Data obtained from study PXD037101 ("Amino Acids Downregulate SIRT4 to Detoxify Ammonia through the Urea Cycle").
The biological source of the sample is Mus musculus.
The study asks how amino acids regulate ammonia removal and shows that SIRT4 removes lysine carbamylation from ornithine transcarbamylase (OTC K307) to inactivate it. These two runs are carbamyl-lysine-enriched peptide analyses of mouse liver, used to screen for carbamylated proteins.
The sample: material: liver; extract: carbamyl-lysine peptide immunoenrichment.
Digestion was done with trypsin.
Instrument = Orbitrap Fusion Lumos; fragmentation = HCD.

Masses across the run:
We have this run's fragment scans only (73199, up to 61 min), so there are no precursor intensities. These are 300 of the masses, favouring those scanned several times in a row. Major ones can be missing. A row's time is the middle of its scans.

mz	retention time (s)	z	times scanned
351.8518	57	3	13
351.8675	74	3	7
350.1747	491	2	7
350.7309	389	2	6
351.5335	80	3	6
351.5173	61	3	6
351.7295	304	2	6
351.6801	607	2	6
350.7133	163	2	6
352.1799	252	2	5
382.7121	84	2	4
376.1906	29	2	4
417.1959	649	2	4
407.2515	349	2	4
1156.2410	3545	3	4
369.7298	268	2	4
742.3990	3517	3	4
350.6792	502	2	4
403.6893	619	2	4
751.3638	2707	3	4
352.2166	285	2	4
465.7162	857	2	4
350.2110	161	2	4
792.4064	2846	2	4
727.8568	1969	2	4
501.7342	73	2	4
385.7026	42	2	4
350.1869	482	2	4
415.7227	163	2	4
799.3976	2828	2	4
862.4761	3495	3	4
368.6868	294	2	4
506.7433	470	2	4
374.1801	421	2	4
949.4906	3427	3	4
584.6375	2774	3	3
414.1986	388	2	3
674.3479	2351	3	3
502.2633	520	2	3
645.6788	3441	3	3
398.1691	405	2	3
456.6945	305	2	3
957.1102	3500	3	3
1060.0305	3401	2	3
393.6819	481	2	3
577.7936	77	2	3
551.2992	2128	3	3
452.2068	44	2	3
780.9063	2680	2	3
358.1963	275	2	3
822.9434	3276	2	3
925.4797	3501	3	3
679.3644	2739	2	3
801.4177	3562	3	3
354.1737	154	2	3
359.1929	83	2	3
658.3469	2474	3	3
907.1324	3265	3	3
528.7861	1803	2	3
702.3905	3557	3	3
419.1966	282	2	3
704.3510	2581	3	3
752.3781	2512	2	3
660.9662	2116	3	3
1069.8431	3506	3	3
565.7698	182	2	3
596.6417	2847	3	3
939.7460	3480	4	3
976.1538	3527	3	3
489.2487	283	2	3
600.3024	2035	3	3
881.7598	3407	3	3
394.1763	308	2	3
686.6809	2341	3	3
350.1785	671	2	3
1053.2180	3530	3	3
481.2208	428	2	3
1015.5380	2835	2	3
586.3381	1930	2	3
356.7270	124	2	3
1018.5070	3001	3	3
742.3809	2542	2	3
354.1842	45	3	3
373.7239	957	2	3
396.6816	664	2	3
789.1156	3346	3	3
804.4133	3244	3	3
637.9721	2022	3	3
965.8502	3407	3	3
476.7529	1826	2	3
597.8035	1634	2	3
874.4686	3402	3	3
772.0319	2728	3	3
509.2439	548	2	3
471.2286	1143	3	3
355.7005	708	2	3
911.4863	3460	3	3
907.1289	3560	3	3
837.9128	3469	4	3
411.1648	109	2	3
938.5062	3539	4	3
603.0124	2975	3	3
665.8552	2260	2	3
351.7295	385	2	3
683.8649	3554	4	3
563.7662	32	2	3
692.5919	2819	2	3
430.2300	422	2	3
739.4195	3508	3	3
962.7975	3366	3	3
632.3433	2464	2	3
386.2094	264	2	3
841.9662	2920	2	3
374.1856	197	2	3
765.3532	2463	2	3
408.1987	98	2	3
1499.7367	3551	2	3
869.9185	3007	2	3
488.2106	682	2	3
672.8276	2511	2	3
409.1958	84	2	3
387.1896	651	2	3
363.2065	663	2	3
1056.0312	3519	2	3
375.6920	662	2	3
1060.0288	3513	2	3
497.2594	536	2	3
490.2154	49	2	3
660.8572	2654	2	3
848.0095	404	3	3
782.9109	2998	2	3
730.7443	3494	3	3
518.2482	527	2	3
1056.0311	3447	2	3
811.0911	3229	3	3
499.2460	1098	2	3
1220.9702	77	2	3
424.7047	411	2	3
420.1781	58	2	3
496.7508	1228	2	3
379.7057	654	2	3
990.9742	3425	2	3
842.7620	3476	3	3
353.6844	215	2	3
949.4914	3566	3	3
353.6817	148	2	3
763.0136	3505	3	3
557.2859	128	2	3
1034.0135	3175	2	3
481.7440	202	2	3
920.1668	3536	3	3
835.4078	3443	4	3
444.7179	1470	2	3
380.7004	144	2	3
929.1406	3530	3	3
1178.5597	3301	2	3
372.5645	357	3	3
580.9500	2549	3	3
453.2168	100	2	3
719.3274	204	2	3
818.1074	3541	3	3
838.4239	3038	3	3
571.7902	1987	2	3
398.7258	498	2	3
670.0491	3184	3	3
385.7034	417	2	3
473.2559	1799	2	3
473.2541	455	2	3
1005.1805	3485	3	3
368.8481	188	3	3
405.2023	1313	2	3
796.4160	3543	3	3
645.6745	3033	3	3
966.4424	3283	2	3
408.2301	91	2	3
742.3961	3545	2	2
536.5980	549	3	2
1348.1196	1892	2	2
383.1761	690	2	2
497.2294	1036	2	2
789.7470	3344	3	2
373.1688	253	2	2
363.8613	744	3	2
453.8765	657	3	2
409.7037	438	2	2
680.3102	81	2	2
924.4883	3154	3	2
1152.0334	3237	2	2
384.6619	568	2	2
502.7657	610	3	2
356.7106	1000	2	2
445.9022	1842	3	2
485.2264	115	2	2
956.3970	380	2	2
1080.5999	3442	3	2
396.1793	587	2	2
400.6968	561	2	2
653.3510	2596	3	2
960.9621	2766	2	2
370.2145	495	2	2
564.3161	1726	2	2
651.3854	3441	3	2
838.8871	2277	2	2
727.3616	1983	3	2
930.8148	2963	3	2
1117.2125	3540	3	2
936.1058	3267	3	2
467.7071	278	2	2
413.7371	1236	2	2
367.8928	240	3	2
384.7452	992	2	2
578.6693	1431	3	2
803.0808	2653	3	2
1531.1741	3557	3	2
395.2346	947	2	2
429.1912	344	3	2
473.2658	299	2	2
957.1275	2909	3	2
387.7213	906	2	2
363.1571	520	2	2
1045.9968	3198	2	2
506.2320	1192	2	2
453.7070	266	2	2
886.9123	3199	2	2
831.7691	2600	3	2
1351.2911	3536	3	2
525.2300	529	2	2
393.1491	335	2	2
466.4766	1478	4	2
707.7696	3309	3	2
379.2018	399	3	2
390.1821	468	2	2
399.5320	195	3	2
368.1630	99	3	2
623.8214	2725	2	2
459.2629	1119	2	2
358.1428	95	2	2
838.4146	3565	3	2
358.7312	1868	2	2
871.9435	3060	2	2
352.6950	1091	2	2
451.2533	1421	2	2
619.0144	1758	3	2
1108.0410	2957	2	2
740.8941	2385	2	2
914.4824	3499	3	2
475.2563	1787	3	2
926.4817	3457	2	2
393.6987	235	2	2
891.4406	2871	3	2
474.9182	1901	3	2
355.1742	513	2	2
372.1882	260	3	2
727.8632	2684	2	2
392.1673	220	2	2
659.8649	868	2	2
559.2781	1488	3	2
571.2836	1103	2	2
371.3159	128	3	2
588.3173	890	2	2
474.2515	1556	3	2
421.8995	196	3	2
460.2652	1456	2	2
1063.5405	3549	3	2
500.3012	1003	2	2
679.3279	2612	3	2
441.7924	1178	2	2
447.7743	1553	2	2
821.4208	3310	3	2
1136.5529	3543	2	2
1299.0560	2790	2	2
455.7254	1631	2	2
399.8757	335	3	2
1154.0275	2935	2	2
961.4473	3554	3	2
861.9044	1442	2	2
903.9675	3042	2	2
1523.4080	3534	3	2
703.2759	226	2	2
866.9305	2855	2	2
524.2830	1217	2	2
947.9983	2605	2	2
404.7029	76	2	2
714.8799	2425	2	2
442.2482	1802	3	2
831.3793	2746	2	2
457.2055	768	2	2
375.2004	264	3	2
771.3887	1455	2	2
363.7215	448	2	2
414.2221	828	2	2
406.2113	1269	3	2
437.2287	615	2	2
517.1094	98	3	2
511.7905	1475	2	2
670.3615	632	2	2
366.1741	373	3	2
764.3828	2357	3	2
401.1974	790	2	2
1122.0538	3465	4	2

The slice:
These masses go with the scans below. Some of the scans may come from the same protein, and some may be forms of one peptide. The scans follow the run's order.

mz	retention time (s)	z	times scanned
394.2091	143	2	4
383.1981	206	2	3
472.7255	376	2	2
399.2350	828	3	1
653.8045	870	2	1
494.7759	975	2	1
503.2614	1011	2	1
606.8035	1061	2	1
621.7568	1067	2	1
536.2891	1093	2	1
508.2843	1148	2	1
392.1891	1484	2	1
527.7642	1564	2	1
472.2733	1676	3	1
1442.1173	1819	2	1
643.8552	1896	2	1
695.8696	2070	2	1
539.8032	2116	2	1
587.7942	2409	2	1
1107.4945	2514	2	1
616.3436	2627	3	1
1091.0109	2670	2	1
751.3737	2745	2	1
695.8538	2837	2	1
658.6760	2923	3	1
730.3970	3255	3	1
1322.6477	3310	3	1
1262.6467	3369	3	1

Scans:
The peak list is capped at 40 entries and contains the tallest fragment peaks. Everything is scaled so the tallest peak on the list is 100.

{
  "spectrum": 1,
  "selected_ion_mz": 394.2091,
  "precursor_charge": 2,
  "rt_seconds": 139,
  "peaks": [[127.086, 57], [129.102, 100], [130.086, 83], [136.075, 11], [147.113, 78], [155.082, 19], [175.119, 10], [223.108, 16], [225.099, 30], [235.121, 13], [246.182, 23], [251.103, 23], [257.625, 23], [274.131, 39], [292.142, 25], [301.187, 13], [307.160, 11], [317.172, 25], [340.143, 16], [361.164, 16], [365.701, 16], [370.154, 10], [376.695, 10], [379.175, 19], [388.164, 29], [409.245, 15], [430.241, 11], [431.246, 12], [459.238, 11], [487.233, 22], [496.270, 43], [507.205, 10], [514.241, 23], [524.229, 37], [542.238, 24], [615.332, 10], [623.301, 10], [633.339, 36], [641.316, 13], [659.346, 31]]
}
Sequence: GPHSYVK
Confidence: secure, 99%
Not ruled out: -
From: Lathosterol oxidase (Sc5d, O88822)
Peak identities: 129.102 = y1-H2O, 130.086 = y1-NH3, 147.113 = y1, 127.086 = a2, 274.131 = b3-H2O, 524.229 = b5-H2O, 633.339 = y5, 225.099 = int HS, 388.164 = int HSY, 292.142 = b3, 317.172 = y5²⁺, 542.238 = b5, 514.241 = a5, 246.182 = y2, 251.103 = int SY, 487.233 = int HSYV, 155.082 = b2, 379.175 = b4, 365.701 = y6²⁺, 223.108 = int SY-CO, 361.164 = b4-H2O, 409.245 = y3, 641.316 = b6, 235.121 = int PH, 136.075 = imm. Y, 370.154 = int HSY-H2O, 623.301 = b6-H2O, 615.332 = y5-H2O

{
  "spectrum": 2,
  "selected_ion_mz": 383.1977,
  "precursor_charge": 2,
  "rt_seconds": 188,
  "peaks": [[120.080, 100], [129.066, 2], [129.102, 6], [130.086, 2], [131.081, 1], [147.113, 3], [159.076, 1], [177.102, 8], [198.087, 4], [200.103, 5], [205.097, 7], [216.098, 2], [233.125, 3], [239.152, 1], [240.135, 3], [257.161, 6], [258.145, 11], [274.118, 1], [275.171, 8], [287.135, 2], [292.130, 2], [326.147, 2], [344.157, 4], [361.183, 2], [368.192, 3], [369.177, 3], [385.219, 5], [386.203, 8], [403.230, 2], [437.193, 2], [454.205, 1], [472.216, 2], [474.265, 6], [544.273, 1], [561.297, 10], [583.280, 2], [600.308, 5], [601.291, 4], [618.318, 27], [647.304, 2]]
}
Sequence: FGSAQQK
Confidence: secure, 99%
Not ruled out: -
From: Short-chain specific acyl-CoA dehydrogenase, mitochondrial (Acads, Q07417)
Peak identities: 120.080 = imm. F, 618.318 = y6, 258.145 = y2-NH3, 561.297 = y5, 275.171 = y2, 386.203 = y3-NH3, 177.102 = a2, 205.097 = b2, 129.102 = y1-H2O, 257.161 = y2-H2O, 474.265 = y4, 385.219 = y3-H2O, 200.103 = int AQ, 600.308 = y6-H2O, 344.157 = int GSAQ, 198.087 = int GSA-H2O, 601.291 = y6-NH3, 147.113 = y1, 403.230 = y3, 287.135 = int SAQ, 216.098 = int GSA, 130.086 = y1-NH3, 292.130 = b3, 544.273 = y5-NH3, 159.076 = int SA, 131.081 = int SA-CO, 274.118 = b3-H2O

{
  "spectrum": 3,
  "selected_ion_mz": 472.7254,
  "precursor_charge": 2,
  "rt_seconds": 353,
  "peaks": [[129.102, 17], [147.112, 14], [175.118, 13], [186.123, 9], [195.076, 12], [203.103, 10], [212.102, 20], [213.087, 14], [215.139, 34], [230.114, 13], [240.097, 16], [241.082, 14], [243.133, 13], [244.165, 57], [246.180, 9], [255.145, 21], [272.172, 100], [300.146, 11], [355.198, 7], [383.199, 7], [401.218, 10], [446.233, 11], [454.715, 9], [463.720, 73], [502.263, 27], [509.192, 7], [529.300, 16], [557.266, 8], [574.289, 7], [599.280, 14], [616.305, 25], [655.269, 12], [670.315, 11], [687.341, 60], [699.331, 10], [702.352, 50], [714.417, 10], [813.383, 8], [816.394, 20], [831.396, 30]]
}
Sequence: QEANTEPR
Confidence: secure, 99%
Not ruled out: -
From: Signal recognition particle subunit SRP68 (Srp68, Q8BMA6)
Peak identities: 272.172 = y2, 463.720 = parent-H2O²⁺, 687.341 = y6, 502.263 = y4, 616.305 = y5, 255.145 = y2-NH3, 816.394 = y7, 240.097 = b2-H2O, 241.082 = b2-NH3, 599.280 = y5-NH3, 230.114 = a2, 175.118 = y1, 655.269 = b6-H2O, 670.315 = y6-NH3, 300.146 = y5-NH3²⁺, 401.218 = y3, 383.199 = y3-H2O

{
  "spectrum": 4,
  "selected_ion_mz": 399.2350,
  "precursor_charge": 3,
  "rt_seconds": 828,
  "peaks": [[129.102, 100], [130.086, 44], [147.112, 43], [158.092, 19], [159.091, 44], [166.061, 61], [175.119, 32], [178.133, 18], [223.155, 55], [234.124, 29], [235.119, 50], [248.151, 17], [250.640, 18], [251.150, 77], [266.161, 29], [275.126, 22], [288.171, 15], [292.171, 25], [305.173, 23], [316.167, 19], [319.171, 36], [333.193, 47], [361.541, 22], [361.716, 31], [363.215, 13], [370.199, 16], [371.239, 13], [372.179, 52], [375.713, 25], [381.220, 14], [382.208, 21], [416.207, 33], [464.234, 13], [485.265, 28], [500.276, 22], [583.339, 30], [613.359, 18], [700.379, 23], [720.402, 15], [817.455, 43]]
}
Sequence: IHKPHHIWK
Confidence: secure, 99%
Not ruled out: -
From: Lathosterol oxidase (Sc5d, O88822)
Peak identities: 129.102 = y1-H2O, 251.150 = b2, 223.155 = a2, 372.179 = int PHH, 333.193 = y2, 130.086 = y1-NH3, 159.091 = imm. W, 817.455 = y6, 147.112 = y1, 583.339 = y4, 485.265 = int PHHI, 292.171 = y4²⁺, 375.713 = b6²⁺, 500.276 = int HKPH, 361.541 = y8³⁺, 316.167 = y2-NH3, 613.359 = b5, 720.402 = y5, 363.215 = int HKP

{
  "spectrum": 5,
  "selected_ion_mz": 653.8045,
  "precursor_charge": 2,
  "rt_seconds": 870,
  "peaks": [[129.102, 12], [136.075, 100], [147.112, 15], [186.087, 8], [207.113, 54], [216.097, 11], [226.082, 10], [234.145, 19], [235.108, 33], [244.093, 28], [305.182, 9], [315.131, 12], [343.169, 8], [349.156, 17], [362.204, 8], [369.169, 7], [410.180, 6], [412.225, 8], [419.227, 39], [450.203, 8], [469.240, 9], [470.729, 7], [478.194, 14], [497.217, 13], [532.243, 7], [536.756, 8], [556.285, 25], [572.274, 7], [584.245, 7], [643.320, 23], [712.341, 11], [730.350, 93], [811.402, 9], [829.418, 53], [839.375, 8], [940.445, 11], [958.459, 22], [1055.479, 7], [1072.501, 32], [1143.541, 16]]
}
Sequence: YANEVSSHGGASK
Confidence: secure, 99%
Not ruled out: -
From: Signal recognition particle subunit SRP68 (Srp68, Q8BMA6)
Peak identities: 136.075 = imm. Y, 730.350 = y8, 207.113 = a2, 829.418 = y9, 419.227 = y5, 235.108 = b2, 1072.501 = y11, 244.093 = int NE, 556.285 = y6, 643.320 = y7, 958.459 = y10, 234.145 = y2, 1143.541 = y12, 147.112 = y1, 478.194 = b4, 129.102 = y1-H2O, 315.131 = int ANE, 712.341 = y8-H2O, 940.445 = y10-H2O, 216.097 = int GAS, 226.082 = int NE-H2O, 811.402 = y9-H2O, 305.182 = y3, 186.087 = int AN, 536.756 = y11²⁺, 362.204 = y4, 450.203 = a4, 470.729 = y10-H2O²⁺, 572.274 = y12²⁺, 1055.479 = y11-NH3

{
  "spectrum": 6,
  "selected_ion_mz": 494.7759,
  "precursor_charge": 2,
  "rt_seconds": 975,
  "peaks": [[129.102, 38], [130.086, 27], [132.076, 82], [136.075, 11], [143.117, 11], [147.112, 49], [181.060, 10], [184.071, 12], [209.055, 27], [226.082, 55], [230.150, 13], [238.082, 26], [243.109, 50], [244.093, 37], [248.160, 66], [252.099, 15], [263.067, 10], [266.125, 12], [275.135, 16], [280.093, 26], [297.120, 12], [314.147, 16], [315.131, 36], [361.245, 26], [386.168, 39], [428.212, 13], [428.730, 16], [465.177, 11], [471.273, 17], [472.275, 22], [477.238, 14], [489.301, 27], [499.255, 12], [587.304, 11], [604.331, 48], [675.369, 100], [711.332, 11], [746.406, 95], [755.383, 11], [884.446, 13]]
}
Sequence: QEVATATLR
Confidence: uncertain, 55%
Not ruled out: -
From: Sterile alpha motif domain-containing protein 11 (Samd11, Q1RNF8), if the peptide is right
Peak identities: 428.212 = b4
Another precursor seems to contribute: NQAADQITK/2 at m/z 494.76, with 147.112 = y1, 243.109 = b2, 248.160 = y2, 314.147 = b3, 361.245 = y3, 489.301 = y4, 604.331 = y5, 675.369 = y6, 746.406 = y7

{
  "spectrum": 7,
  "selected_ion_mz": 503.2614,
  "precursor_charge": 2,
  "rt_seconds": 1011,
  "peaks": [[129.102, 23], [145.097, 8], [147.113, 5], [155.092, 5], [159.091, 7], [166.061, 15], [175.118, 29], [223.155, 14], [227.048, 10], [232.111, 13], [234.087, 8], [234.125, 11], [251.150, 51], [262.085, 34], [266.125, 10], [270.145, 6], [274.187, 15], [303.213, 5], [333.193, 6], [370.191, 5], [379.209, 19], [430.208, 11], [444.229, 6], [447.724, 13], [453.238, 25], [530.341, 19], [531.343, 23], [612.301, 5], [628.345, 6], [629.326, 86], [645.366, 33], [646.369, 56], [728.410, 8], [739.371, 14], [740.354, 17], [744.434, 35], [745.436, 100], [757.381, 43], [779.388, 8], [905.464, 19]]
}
Sequence: TC(cam)VDNLKR
Confidence: secure, 99%
Not ruled out: -
From: Ras GTPase-activating-like protein IQGAP2 (Iqgap2, Q3UQ44)
Peak identities: 744.434 = y6, 262.085 = b2, 645.366 = y5, 175.118 = y1, 530.341 = y4, 628.345 = y5-NH3, 303.213 = y2

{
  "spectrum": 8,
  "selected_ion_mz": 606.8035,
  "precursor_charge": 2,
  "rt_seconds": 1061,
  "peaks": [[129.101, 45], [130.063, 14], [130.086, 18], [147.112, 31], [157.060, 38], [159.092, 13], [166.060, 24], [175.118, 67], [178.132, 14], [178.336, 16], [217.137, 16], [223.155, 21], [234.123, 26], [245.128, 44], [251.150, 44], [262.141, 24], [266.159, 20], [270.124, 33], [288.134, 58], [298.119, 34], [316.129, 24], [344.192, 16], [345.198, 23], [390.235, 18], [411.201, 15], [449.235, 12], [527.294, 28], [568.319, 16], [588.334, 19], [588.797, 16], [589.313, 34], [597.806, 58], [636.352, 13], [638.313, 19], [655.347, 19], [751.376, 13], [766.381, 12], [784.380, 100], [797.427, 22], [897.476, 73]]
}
Sequence: EWLEQHKDK
Confidence: secure, 99%
Not ruled out: -
From: ADP-ribose glycohydrolase MACROD1 (Macrod1, Q922B1)
Peak identities: 784.380 = y6, 897.476 = y7, 288.134 = a2, 597.806 = parent-H2O²⁺, 129.101 = y1-H2O, 298.119 = b2-H2O, 147.112 = y1, 527.294 = y4, 262.141 = y2, 316.129 = b2, 266.159 = int HK, 655.347 = y5, 130.086 = y1-NH3, 390.235 = y3, 411.201 = b3-H2O, 159.092 = imm. W, 449.235 = y7²⁺, 766.381 = y6-H2O

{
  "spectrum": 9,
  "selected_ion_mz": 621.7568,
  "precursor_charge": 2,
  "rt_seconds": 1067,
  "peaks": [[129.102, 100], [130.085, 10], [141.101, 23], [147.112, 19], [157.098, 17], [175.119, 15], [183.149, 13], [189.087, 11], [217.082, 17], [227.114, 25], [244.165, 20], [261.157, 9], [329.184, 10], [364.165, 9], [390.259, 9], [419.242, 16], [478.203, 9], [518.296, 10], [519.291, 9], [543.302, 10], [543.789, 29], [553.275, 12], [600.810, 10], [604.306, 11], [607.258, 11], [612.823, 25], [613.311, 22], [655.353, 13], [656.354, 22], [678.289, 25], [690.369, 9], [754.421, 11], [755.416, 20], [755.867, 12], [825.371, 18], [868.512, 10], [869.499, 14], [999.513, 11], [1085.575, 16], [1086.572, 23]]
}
Sequence: ESNSFAENGC(cam)K
Confidence: secure, 99%
Not ruled out: -
From: Lathosterol oxidase (Sc5d, O88822)
Peak identities: 129.102 = y1-H2O, 678.289 = y6, 147.112 = y1, 825.371 = y7, 217.082 = b2, 189.087 = a2, 607.258 = y5, 130.085 = y1-NH3, 364.165 = y3, 478.203 = y4

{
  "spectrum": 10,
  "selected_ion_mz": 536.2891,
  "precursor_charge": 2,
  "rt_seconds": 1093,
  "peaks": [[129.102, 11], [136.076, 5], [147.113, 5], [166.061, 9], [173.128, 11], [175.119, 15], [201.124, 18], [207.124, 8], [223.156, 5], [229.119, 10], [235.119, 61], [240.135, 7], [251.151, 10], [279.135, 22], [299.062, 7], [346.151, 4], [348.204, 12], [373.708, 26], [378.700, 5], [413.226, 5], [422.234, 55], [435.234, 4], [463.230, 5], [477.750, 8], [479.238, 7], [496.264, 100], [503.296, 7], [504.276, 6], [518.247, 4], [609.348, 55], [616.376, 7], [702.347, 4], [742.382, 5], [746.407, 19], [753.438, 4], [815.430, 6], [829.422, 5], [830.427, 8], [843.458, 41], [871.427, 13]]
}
Sequence: VEPHLPSHR
Confidence: secure, 99%
Not ruled out: -
From: Dipeptidyl peptidase 4 (Dpp4, P28843)
Peak identities: 496.264 = y4, 235.119 = int PH, 422.234 = y7²⁺, 609.348 = y5, 843.458 = y7, 373.708 = y6²⁺, 746.407 = y6, 201.124 = a2, 175.119 = y1, 348.204 = int PHL, 251.151 = int HL, 229.119 = b2, 477.750 = y8-H2O²⁺, 207.124 = int PH-CO, 479.238 = y4-NH3, 223.156 = int HL-CO, 463.230 = b4, 413.226 = y7-H2O²⁺, 435.234 = a4

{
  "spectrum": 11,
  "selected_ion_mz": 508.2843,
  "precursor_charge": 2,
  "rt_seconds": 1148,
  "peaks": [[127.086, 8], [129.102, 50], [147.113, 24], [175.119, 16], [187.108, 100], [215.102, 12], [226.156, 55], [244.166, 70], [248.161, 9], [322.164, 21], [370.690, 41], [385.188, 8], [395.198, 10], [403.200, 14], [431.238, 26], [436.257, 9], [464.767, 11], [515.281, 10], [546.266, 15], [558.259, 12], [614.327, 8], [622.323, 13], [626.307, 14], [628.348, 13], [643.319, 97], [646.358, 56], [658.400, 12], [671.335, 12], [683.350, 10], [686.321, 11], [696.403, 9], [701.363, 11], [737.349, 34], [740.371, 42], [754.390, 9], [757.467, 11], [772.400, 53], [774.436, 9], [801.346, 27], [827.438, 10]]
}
Sequence: SGPKPFSAPK
Confidence: secure, 99%
Not ruled out: -
From: Adenylyl cyclase-associated protein 1 (Cap1, P40124)
Peak identities: 244.166 = y2, 646.358 = y6, 226.156 = y2-H2O, 772.400 = b8, 129.102 = y1-H2O, 147.113 = y1, 403.200 = int PFSA, 628.348 = y6-H2O, 464.767 = y9²⁺, 701.363 = b7, 683.350 = b7-H2O, 754.390 = b8-H2O, 436.257 = y8²⁺, 614.327 = b6

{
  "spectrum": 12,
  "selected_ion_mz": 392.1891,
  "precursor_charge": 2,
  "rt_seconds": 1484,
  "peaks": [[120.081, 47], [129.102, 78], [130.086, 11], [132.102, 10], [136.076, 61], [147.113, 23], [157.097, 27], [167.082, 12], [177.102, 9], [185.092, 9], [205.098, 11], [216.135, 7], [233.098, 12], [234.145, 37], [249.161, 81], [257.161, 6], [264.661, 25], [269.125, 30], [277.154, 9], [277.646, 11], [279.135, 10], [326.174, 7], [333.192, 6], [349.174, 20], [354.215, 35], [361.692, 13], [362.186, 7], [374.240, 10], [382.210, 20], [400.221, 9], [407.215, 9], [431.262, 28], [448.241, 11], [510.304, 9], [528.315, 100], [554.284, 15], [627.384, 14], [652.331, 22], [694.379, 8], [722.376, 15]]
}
Sequence: MGFVDSK
Confidence: secure, 99%
Not ruled out: -
From: Dipeptidyl peptidase 4 (Dpp4, P28843)
Peak identities: 129.102 = y1-H2O, 120.081 = imm. F, 234.145 = y2, 147.113 = y1, 652.331 = y6, 349.174 = y3, 448.241 = y4, 130.086 = y1-NH3, 216.135 = y2-H2O

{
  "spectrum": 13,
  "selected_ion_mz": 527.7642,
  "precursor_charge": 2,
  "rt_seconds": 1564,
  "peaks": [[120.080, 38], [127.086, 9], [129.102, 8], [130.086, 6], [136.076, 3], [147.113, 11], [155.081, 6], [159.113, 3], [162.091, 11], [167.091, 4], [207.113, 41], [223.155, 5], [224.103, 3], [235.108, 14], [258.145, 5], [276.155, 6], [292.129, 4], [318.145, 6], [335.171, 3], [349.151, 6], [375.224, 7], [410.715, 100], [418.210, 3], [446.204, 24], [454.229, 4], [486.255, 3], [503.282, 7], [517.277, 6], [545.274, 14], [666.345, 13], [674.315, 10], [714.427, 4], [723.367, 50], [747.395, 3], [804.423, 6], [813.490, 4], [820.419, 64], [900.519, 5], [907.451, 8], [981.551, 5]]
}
Sequence: FSPGYQVEK
Confidence: secure, 99%
Not ruled out: -
From: UDP-glucuronosyltransferase (Ugt2b35, Q8BJL9)
Peak identities: 410.715 = y7²⁺, 820.419 = y7, 723.367 = y6, 207.113 = a2, 120.080 = imm. F, 446.204 = int PGYQ, 545.274 = int PGYQV, 235.108 = b2, 666.345 = y5, 147.113 = y1, 674.315 = int PGYQVE, 127.086 = int PG-CO, 129.102 = y1-H2O, 907.451 = y8, 375.224 = y3, 503.282 = y4, 349.151 = int GYQ, 318.145 = int PGY, 155.081 = int PG, 276.155 = y2, 130.086 = y1-NH3, 258.145 = y2-H2O, 454.229 = y8²⁺, 292.129 = int YQ, 136.076 = imm. Y, 486.255 = y4-NH3

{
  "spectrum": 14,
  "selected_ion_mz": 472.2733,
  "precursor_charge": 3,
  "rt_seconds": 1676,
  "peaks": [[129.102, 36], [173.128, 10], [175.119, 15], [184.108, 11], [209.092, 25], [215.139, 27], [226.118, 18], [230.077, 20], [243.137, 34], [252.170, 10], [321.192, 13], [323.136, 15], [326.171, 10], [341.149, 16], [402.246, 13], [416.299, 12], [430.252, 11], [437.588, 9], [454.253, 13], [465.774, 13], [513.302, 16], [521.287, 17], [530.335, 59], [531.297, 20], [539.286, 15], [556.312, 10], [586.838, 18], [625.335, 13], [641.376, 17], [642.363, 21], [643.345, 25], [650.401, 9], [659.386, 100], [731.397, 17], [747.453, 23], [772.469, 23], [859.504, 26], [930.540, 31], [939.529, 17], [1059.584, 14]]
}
Sequence: NKLEASIENLRK
Confidence: secure, 99%
Not ruled out: -
From: Ras GTPase-activating-like protein IQGAP2 (Iqgap2, Q3UQ44)
Peak identities: 659.386 = y5, 530.335 = y4, 129.102 = y1-H2O, 243.137 = b4²⁺, 930.540 = y8, 859.504 = y7, 643.345 = b6, 772.469 = y6, 642.363 = y5-NH3, 586.838 = y10²⁺, 226.118 = b2-NH3, 521.287 = y9-H2O²⁺, 641.376 = y5-H2O, 539.286 = b5-NH3, 1059.584 = y9, 465.774 = y8²⁺, 321.192 = y5-H2O²⁺, 625.335 = b6-H2O, 416.299 = y3, 430.252 = y7²⁺, 556.312 = b5

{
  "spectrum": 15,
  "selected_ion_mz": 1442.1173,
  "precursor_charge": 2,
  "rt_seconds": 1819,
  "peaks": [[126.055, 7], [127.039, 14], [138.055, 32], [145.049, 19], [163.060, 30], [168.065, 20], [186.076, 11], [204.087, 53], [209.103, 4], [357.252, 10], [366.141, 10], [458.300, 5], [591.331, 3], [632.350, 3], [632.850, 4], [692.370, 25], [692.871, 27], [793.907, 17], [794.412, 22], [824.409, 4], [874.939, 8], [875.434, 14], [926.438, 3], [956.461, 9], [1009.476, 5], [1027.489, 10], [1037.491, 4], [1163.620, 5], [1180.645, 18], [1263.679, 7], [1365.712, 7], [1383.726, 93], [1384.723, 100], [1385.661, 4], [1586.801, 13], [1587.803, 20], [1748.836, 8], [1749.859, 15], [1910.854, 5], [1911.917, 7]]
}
Sequence: HAN(HexNAc2Hex8)WTLTPLK
Confidence: probable, 90%
Not ruled out: -
From: Serum paraoxonase/arylesterase 1 (Pon1, P52430)
Peak identities: 1384.723 = Y1 isotope, 1383.726 = Y1, 204.087 = HexNAc, 138.055 = HexNAc fragment, 692.871 = Y1²⁺ isotope, 692.370 = Y1²⁺, 794.412 = Y2²⁺ isotope, 168.065 = HexNAc-2H2O, 1587.803 = Y2 isotope, 1180.645 = Y0, 793.907 = Y2²⁺, 875.434 = Y3²⁺ isotope, 1586.801 = Y2, 186.076 = HexNAc-H2O, 366.141 = HexHexNAc, 357.252 = y3, 874.939 = Y3²⁺, 1748.836 = Y3, 458.300 = y4, 824.409 = b7, 209.103 = b2

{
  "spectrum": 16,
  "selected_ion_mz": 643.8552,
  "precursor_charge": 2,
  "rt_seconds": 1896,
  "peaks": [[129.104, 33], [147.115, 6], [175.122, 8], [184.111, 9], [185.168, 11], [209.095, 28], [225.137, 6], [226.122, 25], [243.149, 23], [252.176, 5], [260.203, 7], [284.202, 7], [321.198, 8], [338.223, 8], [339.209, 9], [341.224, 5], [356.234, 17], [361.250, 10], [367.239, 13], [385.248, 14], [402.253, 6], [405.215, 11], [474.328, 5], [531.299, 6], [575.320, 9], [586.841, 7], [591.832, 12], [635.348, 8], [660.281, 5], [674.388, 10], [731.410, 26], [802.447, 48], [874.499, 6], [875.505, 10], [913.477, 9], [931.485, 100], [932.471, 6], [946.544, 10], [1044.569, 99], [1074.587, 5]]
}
Against scan 14, this peptide measures about 128.10 Da lighter. Shifted by that mass: scan 14's y7 to 731.410 (y6 here), y8 to 802.447 (y7 here), y9 to 931.485 (y8 here).
Sequence: NKLEASIENLR
Confidence: secure, 99%
Not ruled out: -
From: Ras GTPase-activating-like protein IQGAP2 (Iqgap2, Q3UQ44)
Peak identities: 931.485 = y8, 1044.569 = y9, 802.447 = y7, 731.410 = y6, 226.122 = b2-NH3, 243.149 = b2, 356.234 = b3, 339.209 = b3-NH3, 913.477 = y8-H2O, 635.348 = parent-NH3²⁺, 338.223 = b3-H2O, 175.122 = y1, 586.841 = y10²⁺, 402.253 = y3, 531.299 = y4, 225.137 = b2-H2O
Another precursor seems to contribute: VLQATVVAVGSGGK/2 at m/z 643.38, with 147.115 = y1, 341.224 = b3, 405.215 = y5, 575.320 = y7, 674.388 = y8

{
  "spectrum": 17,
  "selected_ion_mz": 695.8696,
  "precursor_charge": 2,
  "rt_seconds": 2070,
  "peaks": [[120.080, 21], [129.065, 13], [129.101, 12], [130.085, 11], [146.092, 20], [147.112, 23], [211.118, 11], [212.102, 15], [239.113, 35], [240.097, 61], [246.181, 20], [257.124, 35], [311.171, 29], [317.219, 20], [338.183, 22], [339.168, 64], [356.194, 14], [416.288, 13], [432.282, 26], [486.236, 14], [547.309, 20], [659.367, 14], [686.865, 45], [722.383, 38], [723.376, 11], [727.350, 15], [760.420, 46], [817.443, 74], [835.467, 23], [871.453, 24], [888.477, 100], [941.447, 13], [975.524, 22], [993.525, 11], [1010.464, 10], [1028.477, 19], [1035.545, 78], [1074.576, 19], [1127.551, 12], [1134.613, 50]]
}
Sequence: QQVFAGNVDSVVK
Confidence: secure, 99%
Not ruled out: -
From: Ras GTPase-activating-like protein IQGAP2 (Iqgap2, Q3UQ44)
Peak identities: 888.477 = y9, 1035.545 = y10, 817.443 = y8, 339.168 = b3-NH3, 240.097 = b2-NH3, 1134.613 = y11, 760.420 = y7, 686.865 = parent-H2O²⁺, 239.113 = b2-H2O, 257.124 = b2, 432.282 = y4, 871.453 = y9-NH3, 147.112 = y1, 338.183 = b3-H2O, 120.080 = imm. F, 246.181 = y2, 547.309 = y5, 1028.477 = b10-H2O, 727.350 = b7-H2O, 486.236 = b4-NH3, 356.194 = b3, 941.447 = b9-H2O, 129.065 = int AG, 1127.551 = b11-H2O, 129.101 = y1-H2O, 130.085 = y1-NH3

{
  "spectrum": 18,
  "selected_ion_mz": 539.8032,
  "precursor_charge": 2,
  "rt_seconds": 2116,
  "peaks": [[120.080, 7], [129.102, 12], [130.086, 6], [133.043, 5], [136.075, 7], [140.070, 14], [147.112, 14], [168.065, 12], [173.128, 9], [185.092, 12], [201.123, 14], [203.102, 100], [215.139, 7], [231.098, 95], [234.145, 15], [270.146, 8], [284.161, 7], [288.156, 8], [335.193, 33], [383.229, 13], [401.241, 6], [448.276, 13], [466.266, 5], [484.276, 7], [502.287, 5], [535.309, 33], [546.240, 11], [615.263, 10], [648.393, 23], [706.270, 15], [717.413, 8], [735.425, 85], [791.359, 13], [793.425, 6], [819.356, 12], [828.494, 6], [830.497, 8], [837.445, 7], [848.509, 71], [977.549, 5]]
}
Sequence: TEISLSLTSK
Confidence: secure, 99%
Not ruled out: -
From: Ras GTPase-activating-like protein IQGAP2 (Iqgap2, Q3UQ44)
Peak identities: 203.102 = a2, 231.098 = b2, 735.425 = y7, 848.509 = y8, 535.309 = y5, 335.193 = y3, 648.393 = y6, 234.145 = y2, 201.123 = int IS, 147.112 = y1, 448.276 = y4, 129.102 = y1-H2O, 173.128 = int IS-CO, 288.156 = int SLS, 717.413 = y7-H2O, 270.146 = int SLS-H2O, 830.497 = y8-H2O, 215.139 = int LT, 401.241 = int ISLS, 130.086 = y1-NH3, 977.549 = y9

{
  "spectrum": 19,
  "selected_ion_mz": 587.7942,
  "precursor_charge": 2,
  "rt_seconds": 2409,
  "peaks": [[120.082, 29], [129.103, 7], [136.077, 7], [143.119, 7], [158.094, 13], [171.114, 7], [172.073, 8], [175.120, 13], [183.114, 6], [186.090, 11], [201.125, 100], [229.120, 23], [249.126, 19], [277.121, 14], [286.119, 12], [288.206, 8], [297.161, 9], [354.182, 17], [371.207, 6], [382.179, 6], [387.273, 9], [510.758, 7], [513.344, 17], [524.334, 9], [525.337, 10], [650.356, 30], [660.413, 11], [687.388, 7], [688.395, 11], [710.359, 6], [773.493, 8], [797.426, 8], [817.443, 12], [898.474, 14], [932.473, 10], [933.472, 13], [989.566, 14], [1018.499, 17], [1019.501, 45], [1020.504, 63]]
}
Sequence: FETFPTAFSK
Confidence: probable, 90%
Not ruled out: -
From: UDP-glucuronosyltransferase (Ugt2b35, Q8BJL9)
Peak identities: 650.356 = y6, 120.082 = imm. F, 249.126 = a2, 898.474 = y8, 277.121 = b2, 797.426 = y7, 129.103 = y1-H2O

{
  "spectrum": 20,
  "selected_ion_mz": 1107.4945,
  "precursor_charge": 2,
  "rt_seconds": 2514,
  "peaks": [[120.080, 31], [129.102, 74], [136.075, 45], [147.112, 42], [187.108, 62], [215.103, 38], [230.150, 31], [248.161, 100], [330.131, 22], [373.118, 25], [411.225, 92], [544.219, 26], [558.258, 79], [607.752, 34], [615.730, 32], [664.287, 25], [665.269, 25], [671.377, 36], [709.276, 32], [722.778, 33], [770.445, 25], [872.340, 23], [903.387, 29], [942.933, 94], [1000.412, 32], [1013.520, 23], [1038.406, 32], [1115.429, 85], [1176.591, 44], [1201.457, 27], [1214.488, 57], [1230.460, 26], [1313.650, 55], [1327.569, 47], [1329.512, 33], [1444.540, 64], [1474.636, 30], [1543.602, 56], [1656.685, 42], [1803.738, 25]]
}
Sequence: DVDPDC(cam)AQHYQDVLFYTK
Confidence: secure, 99%
Not ruled out: -
From: Ras GTPase-activating-like protein IQGAP2 (Iqgap2, Q3UQ44)
Peak identities: 248.161 = y2, 942.933 = y15²⁺, 411.225 = y3, 129.102 = y1-H2O, 1444.540 = b12, 187.108 = a2, 1543.602 = b13, 1313.650 = y10, 136.075 = imm. Y, 1176.591 = y9, 1656.685 = b14, 147.112 = y1, 215.103 = b2, 671.377 = y5, 1329.512 = b11, 722.778 = b12²⁺, 709.276 = int PDC(cam)AQH, 1038.406 = b9, 230.150 = y2-H2O, 120.080 = imm. F, 1201.457 = b10, 544.219 = int HYQD, 373.118 = int PDC(cam), 770.445 = y6, 1803.738 = b15, 665.269 = b11²⁺, 1013.520 = y8, 330.131 = b3

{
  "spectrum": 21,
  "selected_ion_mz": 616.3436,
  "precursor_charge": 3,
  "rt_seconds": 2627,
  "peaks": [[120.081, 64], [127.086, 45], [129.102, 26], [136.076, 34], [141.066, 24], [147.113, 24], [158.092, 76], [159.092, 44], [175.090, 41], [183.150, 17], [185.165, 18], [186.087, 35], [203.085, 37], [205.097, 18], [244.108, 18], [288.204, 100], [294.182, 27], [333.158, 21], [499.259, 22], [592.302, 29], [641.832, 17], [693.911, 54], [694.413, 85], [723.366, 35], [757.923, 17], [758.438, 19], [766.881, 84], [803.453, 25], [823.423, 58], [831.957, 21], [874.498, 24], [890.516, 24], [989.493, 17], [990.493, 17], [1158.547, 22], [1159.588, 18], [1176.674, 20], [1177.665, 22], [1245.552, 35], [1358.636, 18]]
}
Sequence: NAFGAPLTK(cam)LQNIQFK
Confidence: uncertain, 40%
Not ruled out: -
From: Short-chain specific acyl-CoA dehydrogenase, mitochondrial (Acads, Q07417), if the peptide is right
Peak identities: 694.413 = y11²⁺ isotope, 158.092 = a2, 120.081 = imm. F, 693.911 = y11²⁺, 186.087 = b2, 294.182 = y2, 129.102 = y1-H2O, 147.113 = y1, 890.516 = y7, 333.158 = b3, 1176.674 = y9

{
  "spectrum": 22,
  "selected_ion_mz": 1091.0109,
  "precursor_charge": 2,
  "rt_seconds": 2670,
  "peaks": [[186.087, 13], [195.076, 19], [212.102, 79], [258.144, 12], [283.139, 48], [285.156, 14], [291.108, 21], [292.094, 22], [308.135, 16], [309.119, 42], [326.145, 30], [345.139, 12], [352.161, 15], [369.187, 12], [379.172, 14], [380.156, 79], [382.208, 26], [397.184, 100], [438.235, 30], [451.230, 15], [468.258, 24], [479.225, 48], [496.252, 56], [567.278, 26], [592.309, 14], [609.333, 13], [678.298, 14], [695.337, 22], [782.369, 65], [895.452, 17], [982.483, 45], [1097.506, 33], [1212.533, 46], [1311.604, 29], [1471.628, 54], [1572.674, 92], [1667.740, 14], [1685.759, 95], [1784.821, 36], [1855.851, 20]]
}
Sequence: NPNAVLTC(cam)VDDSLSQEYQK
Confidence: secure, 99%
Not ruled out: -
From: Ras GTPase-activating-like protein IQGAP2 (Iqgap2, Q3UQ44)
Peak identities: 397.184 = b4, 1685.759 = y14, 1572.674 = y13, 380.156 = b4-NH3, 212.102 = b2, 782.369 = y6, 496.252 = b5, 1471.628 = y12, 479.225 = b5-NH3, 283.139 = int PNA, 1212.533 = y10, 982.483 = y8, 309.119 = b3-NH3, 1784.821 = y15, 1097.506 = y9, 326.145 = b3, 438.235 = y3, 1311.604 = y11, 567.278 = y4, 382.208 = int PNAV, 468.258 = a5, 695.337 = y5, 1855.851 = y16, 195.076 = b2-NH3, 895.452 = y7, 308.135 = b3-H2O, 592.309 = b6-NH3, 285.156 = int NAV, 379.172 = b4-H2O, 678.298 = y5-NH3, 1667.740 = y14-H2O, 186.087 = int NA, 609.333 = b6, 345.139 = int SQE, 369.187 = a4, 258.144 = y2-NH3

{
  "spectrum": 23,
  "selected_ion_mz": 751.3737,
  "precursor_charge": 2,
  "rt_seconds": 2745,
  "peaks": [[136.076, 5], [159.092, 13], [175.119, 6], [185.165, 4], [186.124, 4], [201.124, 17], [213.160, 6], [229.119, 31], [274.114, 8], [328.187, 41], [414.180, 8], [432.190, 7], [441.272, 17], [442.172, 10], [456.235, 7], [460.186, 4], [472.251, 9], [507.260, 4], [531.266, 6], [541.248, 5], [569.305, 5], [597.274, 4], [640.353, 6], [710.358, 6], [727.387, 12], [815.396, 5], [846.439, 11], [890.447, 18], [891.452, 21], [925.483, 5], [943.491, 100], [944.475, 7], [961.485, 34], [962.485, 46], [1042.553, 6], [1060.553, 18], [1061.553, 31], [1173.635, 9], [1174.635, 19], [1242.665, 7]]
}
Sequence: EGSWVPPELC(cam)LSK
Confidence: probable, 90%
Not ruled out: -
From: Ras GTPase-activating-like protein IQGAP2 (Iqgap2, Q3UQ44)
Peak identities: 943.491 = y8, 159.092 = imm. W, 846.439 = y7, 442.172 = b4-H2O, 472.251 = y8²⁺, 432.190 = a4, 1042.553 = y9, 710.358 = int PPELC(cam)L, 925.483 = y8-H2O, 460.186 = b4, 597.274 = int PPELC(cam), 507.260 = y4
Another precursor seems to contribute: DIVLVAYSALGSHR/2 at m/z 750.91, with 175.119 = y1, 229.119 = b2, 328.187 = b3, 441.272 = b4, 456.235 = y4, 640.353 = y6, 727.387 = y7, 890.447 = y8, 961.485 = y9, 1060.553 = y10, 1173.635 = y11

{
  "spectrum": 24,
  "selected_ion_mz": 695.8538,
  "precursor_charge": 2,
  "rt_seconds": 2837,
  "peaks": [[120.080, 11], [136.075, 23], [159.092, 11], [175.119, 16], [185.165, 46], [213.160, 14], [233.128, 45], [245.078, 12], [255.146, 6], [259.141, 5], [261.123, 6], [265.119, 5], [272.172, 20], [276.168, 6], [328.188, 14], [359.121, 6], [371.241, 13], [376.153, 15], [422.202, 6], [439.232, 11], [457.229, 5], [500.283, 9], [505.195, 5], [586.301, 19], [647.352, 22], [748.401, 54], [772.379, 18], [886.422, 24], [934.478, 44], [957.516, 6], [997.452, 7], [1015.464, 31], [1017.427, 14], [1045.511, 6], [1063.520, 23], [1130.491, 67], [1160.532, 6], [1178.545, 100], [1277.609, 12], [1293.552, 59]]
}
Sequence: LVDEWTFEVPR
Confidence: secure, 99%
Not ruled out: -
From: UDP-glucuronosyltransferase (Ugt2b35, Q8BJL9)
Peak identities: 1178.545 = y9, 748.401 = y6, 185.165 = a2, 934.478 = y7, 1063.520 = y8, 647.352 = y5, 272.172 = y2, 175.119 = y1, 213.160 = b2, 328.188 = b3, 371.241 = y3, 245.078 = int DE, 1277.609 = y10, 159.092 = imm. W, 120.080 = imm. F, 500.283 = y4, 1160.532 = y9-H2O, 255.146 = y2-NH3, 1045.511 = y8-H2O, 457.229 = b4

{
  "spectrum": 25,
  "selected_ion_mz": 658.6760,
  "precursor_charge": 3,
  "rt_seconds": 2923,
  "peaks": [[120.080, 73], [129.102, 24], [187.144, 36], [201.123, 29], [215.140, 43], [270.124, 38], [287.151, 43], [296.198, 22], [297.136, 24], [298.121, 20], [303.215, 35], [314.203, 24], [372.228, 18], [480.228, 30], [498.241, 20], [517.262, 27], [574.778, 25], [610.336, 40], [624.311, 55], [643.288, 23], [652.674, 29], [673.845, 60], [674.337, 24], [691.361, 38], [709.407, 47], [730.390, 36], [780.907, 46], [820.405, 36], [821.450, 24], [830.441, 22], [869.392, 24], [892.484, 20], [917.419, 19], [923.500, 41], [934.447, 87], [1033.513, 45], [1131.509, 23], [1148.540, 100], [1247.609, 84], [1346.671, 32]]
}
Sequence: QWVTLVVDVNEC(cam)LDRK
Confidence: secure, 99%
Not ruled out: -
From: Ras GTPase-activating-like protein IQGAP2 (Iqgap2, Q3UQ44)
Peak identities: 1148.540 = y9, 934.447 = y7, 1247.609 = y10, 673.845 = y11²⁺, 624.311 = y10²⁺, 709.407 = b6-H2O, 780.907 = y13²⁺, 1033.513 = y8, 215.140 = int TL, 287.151 = a2, 923.500 = b8-H2O, 610.336 = b5-H2O, 691.361 = y5, 187.144 = int TL-CO, 730.390 = y12²⁺, 820.405 = y6, 303.215 = y2, 1346.671 = y11, 652.674 = parent-H2O³⁺, 201.123 = int VT, 517.262 = y8²⁺, 574.778 = y9²⁺, 297.136 = b2-H2O, 129.102 = y1-H2O, 821.450 = y14-H2O²⁺, 674.337 = y5-NH3, 1131.509 = y9-NH3, 830.441 = y14²⁺, 298.121 = b2-NH3, 498.241 = b4-NH3, 917.419 = y7-NH3

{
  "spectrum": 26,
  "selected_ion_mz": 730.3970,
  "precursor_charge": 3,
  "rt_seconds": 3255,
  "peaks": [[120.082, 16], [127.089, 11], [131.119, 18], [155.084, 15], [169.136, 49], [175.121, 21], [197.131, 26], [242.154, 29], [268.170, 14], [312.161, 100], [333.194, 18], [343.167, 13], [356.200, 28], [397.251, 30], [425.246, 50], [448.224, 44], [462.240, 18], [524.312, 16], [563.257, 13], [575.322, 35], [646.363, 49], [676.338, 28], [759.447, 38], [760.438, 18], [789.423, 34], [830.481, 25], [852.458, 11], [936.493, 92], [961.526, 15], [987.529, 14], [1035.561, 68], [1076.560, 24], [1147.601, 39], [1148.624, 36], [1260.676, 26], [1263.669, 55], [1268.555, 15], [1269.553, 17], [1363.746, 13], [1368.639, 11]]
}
Sequence: LQNIQFK(cam)LADMALALESAR
Confidence: favoured, 70%
Not ruled out: -
From: Short-chain specific acyl-CoA dehydrogenase, mitochondrial (Acads, Q07417), if the peptide is right
Peak identities: 646.363 = y6, 1147.601 = y11, 759.447 = y7, 575.322 = y5, 242.154 = b2, 356.200 = b3, 1260.676 = y12, 830.481 = y8, 1076.560 = y10, 175.121 = y1, 333.194 = y3, 462.240 = y4, 120.082 = imm. F, 961.526 = y9, 852.458 = y15-NH3²⁺

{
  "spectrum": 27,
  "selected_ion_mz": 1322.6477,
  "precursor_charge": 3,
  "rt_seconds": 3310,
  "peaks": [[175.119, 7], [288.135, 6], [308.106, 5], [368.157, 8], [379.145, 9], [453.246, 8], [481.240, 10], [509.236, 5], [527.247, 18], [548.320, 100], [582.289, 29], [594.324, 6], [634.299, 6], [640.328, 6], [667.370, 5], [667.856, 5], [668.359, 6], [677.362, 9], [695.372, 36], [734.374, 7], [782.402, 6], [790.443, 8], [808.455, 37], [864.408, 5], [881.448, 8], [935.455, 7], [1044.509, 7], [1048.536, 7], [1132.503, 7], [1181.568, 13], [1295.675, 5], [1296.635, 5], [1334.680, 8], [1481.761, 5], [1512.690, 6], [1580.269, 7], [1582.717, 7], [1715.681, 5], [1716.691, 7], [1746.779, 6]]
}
Sequence: TITHELLPSINDIAAIGPESFYATN(deam)DHYFADPYLR
Confidence: favoured, 80%
Not ruled out: -
From: Serum paraoxonase/arylesterase 1 (Pon1, P52430), if the peptide is right
Peak identities: 548.320 = y4, 808.455 = b7, 695.372 = b6, 582.289 = b5, 527.247 = int PSIND, 1181.568 = y9, 481.240 = int ITHE, 677.362 = b6-H2O, 881.448 = y7, 453.246 = b4, 368.157 = int THE, 790.443 = b7-H2O, 1334.680 = b12, 1044.509 = y8, 1132.503 = y19²⁺, 175.119 = y1, 734.374 = y6, 640.328 = int PSINDI, 668.359 = b12²⁺ isotope, 1746.779 = y14, 1512.690 = y12, 864.408 = y7-NH3, 667.856 = b12²⁺

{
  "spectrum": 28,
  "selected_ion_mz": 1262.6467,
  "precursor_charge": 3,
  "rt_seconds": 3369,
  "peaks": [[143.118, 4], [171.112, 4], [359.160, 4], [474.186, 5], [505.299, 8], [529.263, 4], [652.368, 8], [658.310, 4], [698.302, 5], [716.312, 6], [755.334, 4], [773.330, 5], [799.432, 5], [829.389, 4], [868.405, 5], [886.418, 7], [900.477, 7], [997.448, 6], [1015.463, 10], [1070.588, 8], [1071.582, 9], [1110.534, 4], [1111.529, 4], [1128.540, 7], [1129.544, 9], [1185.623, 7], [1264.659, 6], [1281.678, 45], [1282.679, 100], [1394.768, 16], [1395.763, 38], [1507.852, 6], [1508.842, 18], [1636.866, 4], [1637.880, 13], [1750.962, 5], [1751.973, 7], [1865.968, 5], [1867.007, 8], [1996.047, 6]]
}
Sequence: PVELPNC(cam)NLVKGIETGAEDLEILPNGLTFFSTGLK
Confidence: probable, 90%
Not ruled out: -
From: Serum paraoxonase/arylesterase 1 (Pon1, P52430)
Peak identities: 1281.678 = y12, 1394.768 = y13, 1070.588 = y10, 505.299 = y5, 652.368 = y6, 900.477 = y8, 1507.852 = y14, 1264.659 = b11, 799.432 = y7, 1636.866 = y15

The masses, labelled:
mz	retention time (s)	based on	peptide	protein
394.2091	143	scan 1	GPHSYVK	Sc5d
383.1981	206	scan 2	FGSAQQK	Acads
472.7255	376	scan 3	QEANTEPR	Srp68
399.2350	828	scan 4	IHKPHHIWK	Sc5d
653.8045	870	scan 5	YANEVSSHGGASK	Srp68
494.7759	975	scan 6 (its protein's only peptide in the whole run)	QEVATATLR (uncertain)	Samd11, if the peptide is right (rests on one peptide)
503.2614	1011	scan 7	TC(cam)VDNLKR	Iqgap2
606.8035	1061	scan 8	EWLEQHKDK	Macrod1
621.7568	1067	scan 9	ESNSFAENGC(cam)K	Sc5d
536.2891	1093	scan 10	VEPHLPSHR	Dpp4
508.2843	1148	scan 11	SGPKPFSAPK	Cap1
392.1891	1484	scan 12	MGFVDSK	Dpp4
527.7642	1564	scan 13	FSPGYQVEK	Ugt2b35
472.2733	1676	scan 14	NKLEASIENLRK	Iqgap2
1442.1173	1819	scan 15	HAN(HexNAc2Hex8)WTLTPLK	Pon1
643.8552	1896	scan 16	NKLEASIENLR	Iqgap2
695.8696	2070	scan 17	QQVFAGNVDSVVK	Iqgap2
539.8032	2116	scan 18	TEISLSLTSK	Iqgap2
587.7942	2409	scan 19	FETFPTAFSK	Ugt2b35
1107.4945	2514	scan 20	DVDPDC(cam)AQHYQDVLFYTK	Iqgap2
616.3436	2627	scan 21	NAFGAPLTK(cam)LQNIQFK (only a guess)	Acads, if the peptide is right
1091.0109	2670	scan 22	NPNAVLTC(cam)VDDSLSQEYQK	Iqgap2
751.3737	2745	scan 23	EGSWVPPELC(cam)LSK	Iqgap2
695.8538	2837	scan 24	LVDEWTFEVPR	Ugt2b35
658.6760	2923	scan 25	QWVTLVVDVNEC(cam)LDRK	Iqgap2
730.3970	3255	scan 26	LQNIQFK(cam)LADMALALESAR (uncertain)	Acads, if the peptide is right
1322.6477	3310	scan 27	TITHELLPSINDIAAIGPESFYATN(deam)DHYFADPYLR (uncertain)	Pon1, if the peptide is right
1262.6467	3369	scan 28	PVELPNC(cam)NLVKGIETGAEDLEILPNGLTFFSTGLK	Pon1

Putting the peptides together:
- Scans 1, 4 and 9: 3 peptides of Lathosterol oxidase (Sc5d, O88822). These scans cover residues 150-158, 264-270 and 276-286 of its 299 residues.
- Scans 3 and 5: 2 peptides of Signal recognition particle subunit SRP68 (Srp68, Q8BMA6). These scans cover residues 142-149 and 491-503 of its 625 residues.
- Scans 7, 14, 16, 17, 18, 20, 22, 23 and 25: 9 peptides of Ras GTPase-activating-like protein IQGAP2 (Iqgap2, Q3UQ44). These scans cover residues 239-257, 485-502, 537-552, 619-631, 714-726, 1042-1053, 1276-1285 and 1448-1455 of its 1575 residues.
- Scans 10 and 12: 2 peptides of Dipeptidyl peptidase 4 (Dpp4, P28843). These scans cover residues 170-178 and 610-616 of its 760 residues.
- Scans 13, 19 and 24: 3 peptides of UDP-glucuronosyltransferase (Ugt2b35, Q8BJL9). These scans cover residues 74-83, 93-103 and 174-182 of its 529 residues.
- Scans 15 and 28: 2 peptides of Serum paraoxonase/arylesterase 1 (Pon1, P52430). These scans cover residues 36-70 and 251-260 of its 355 residues. Scan 27 may belong here too.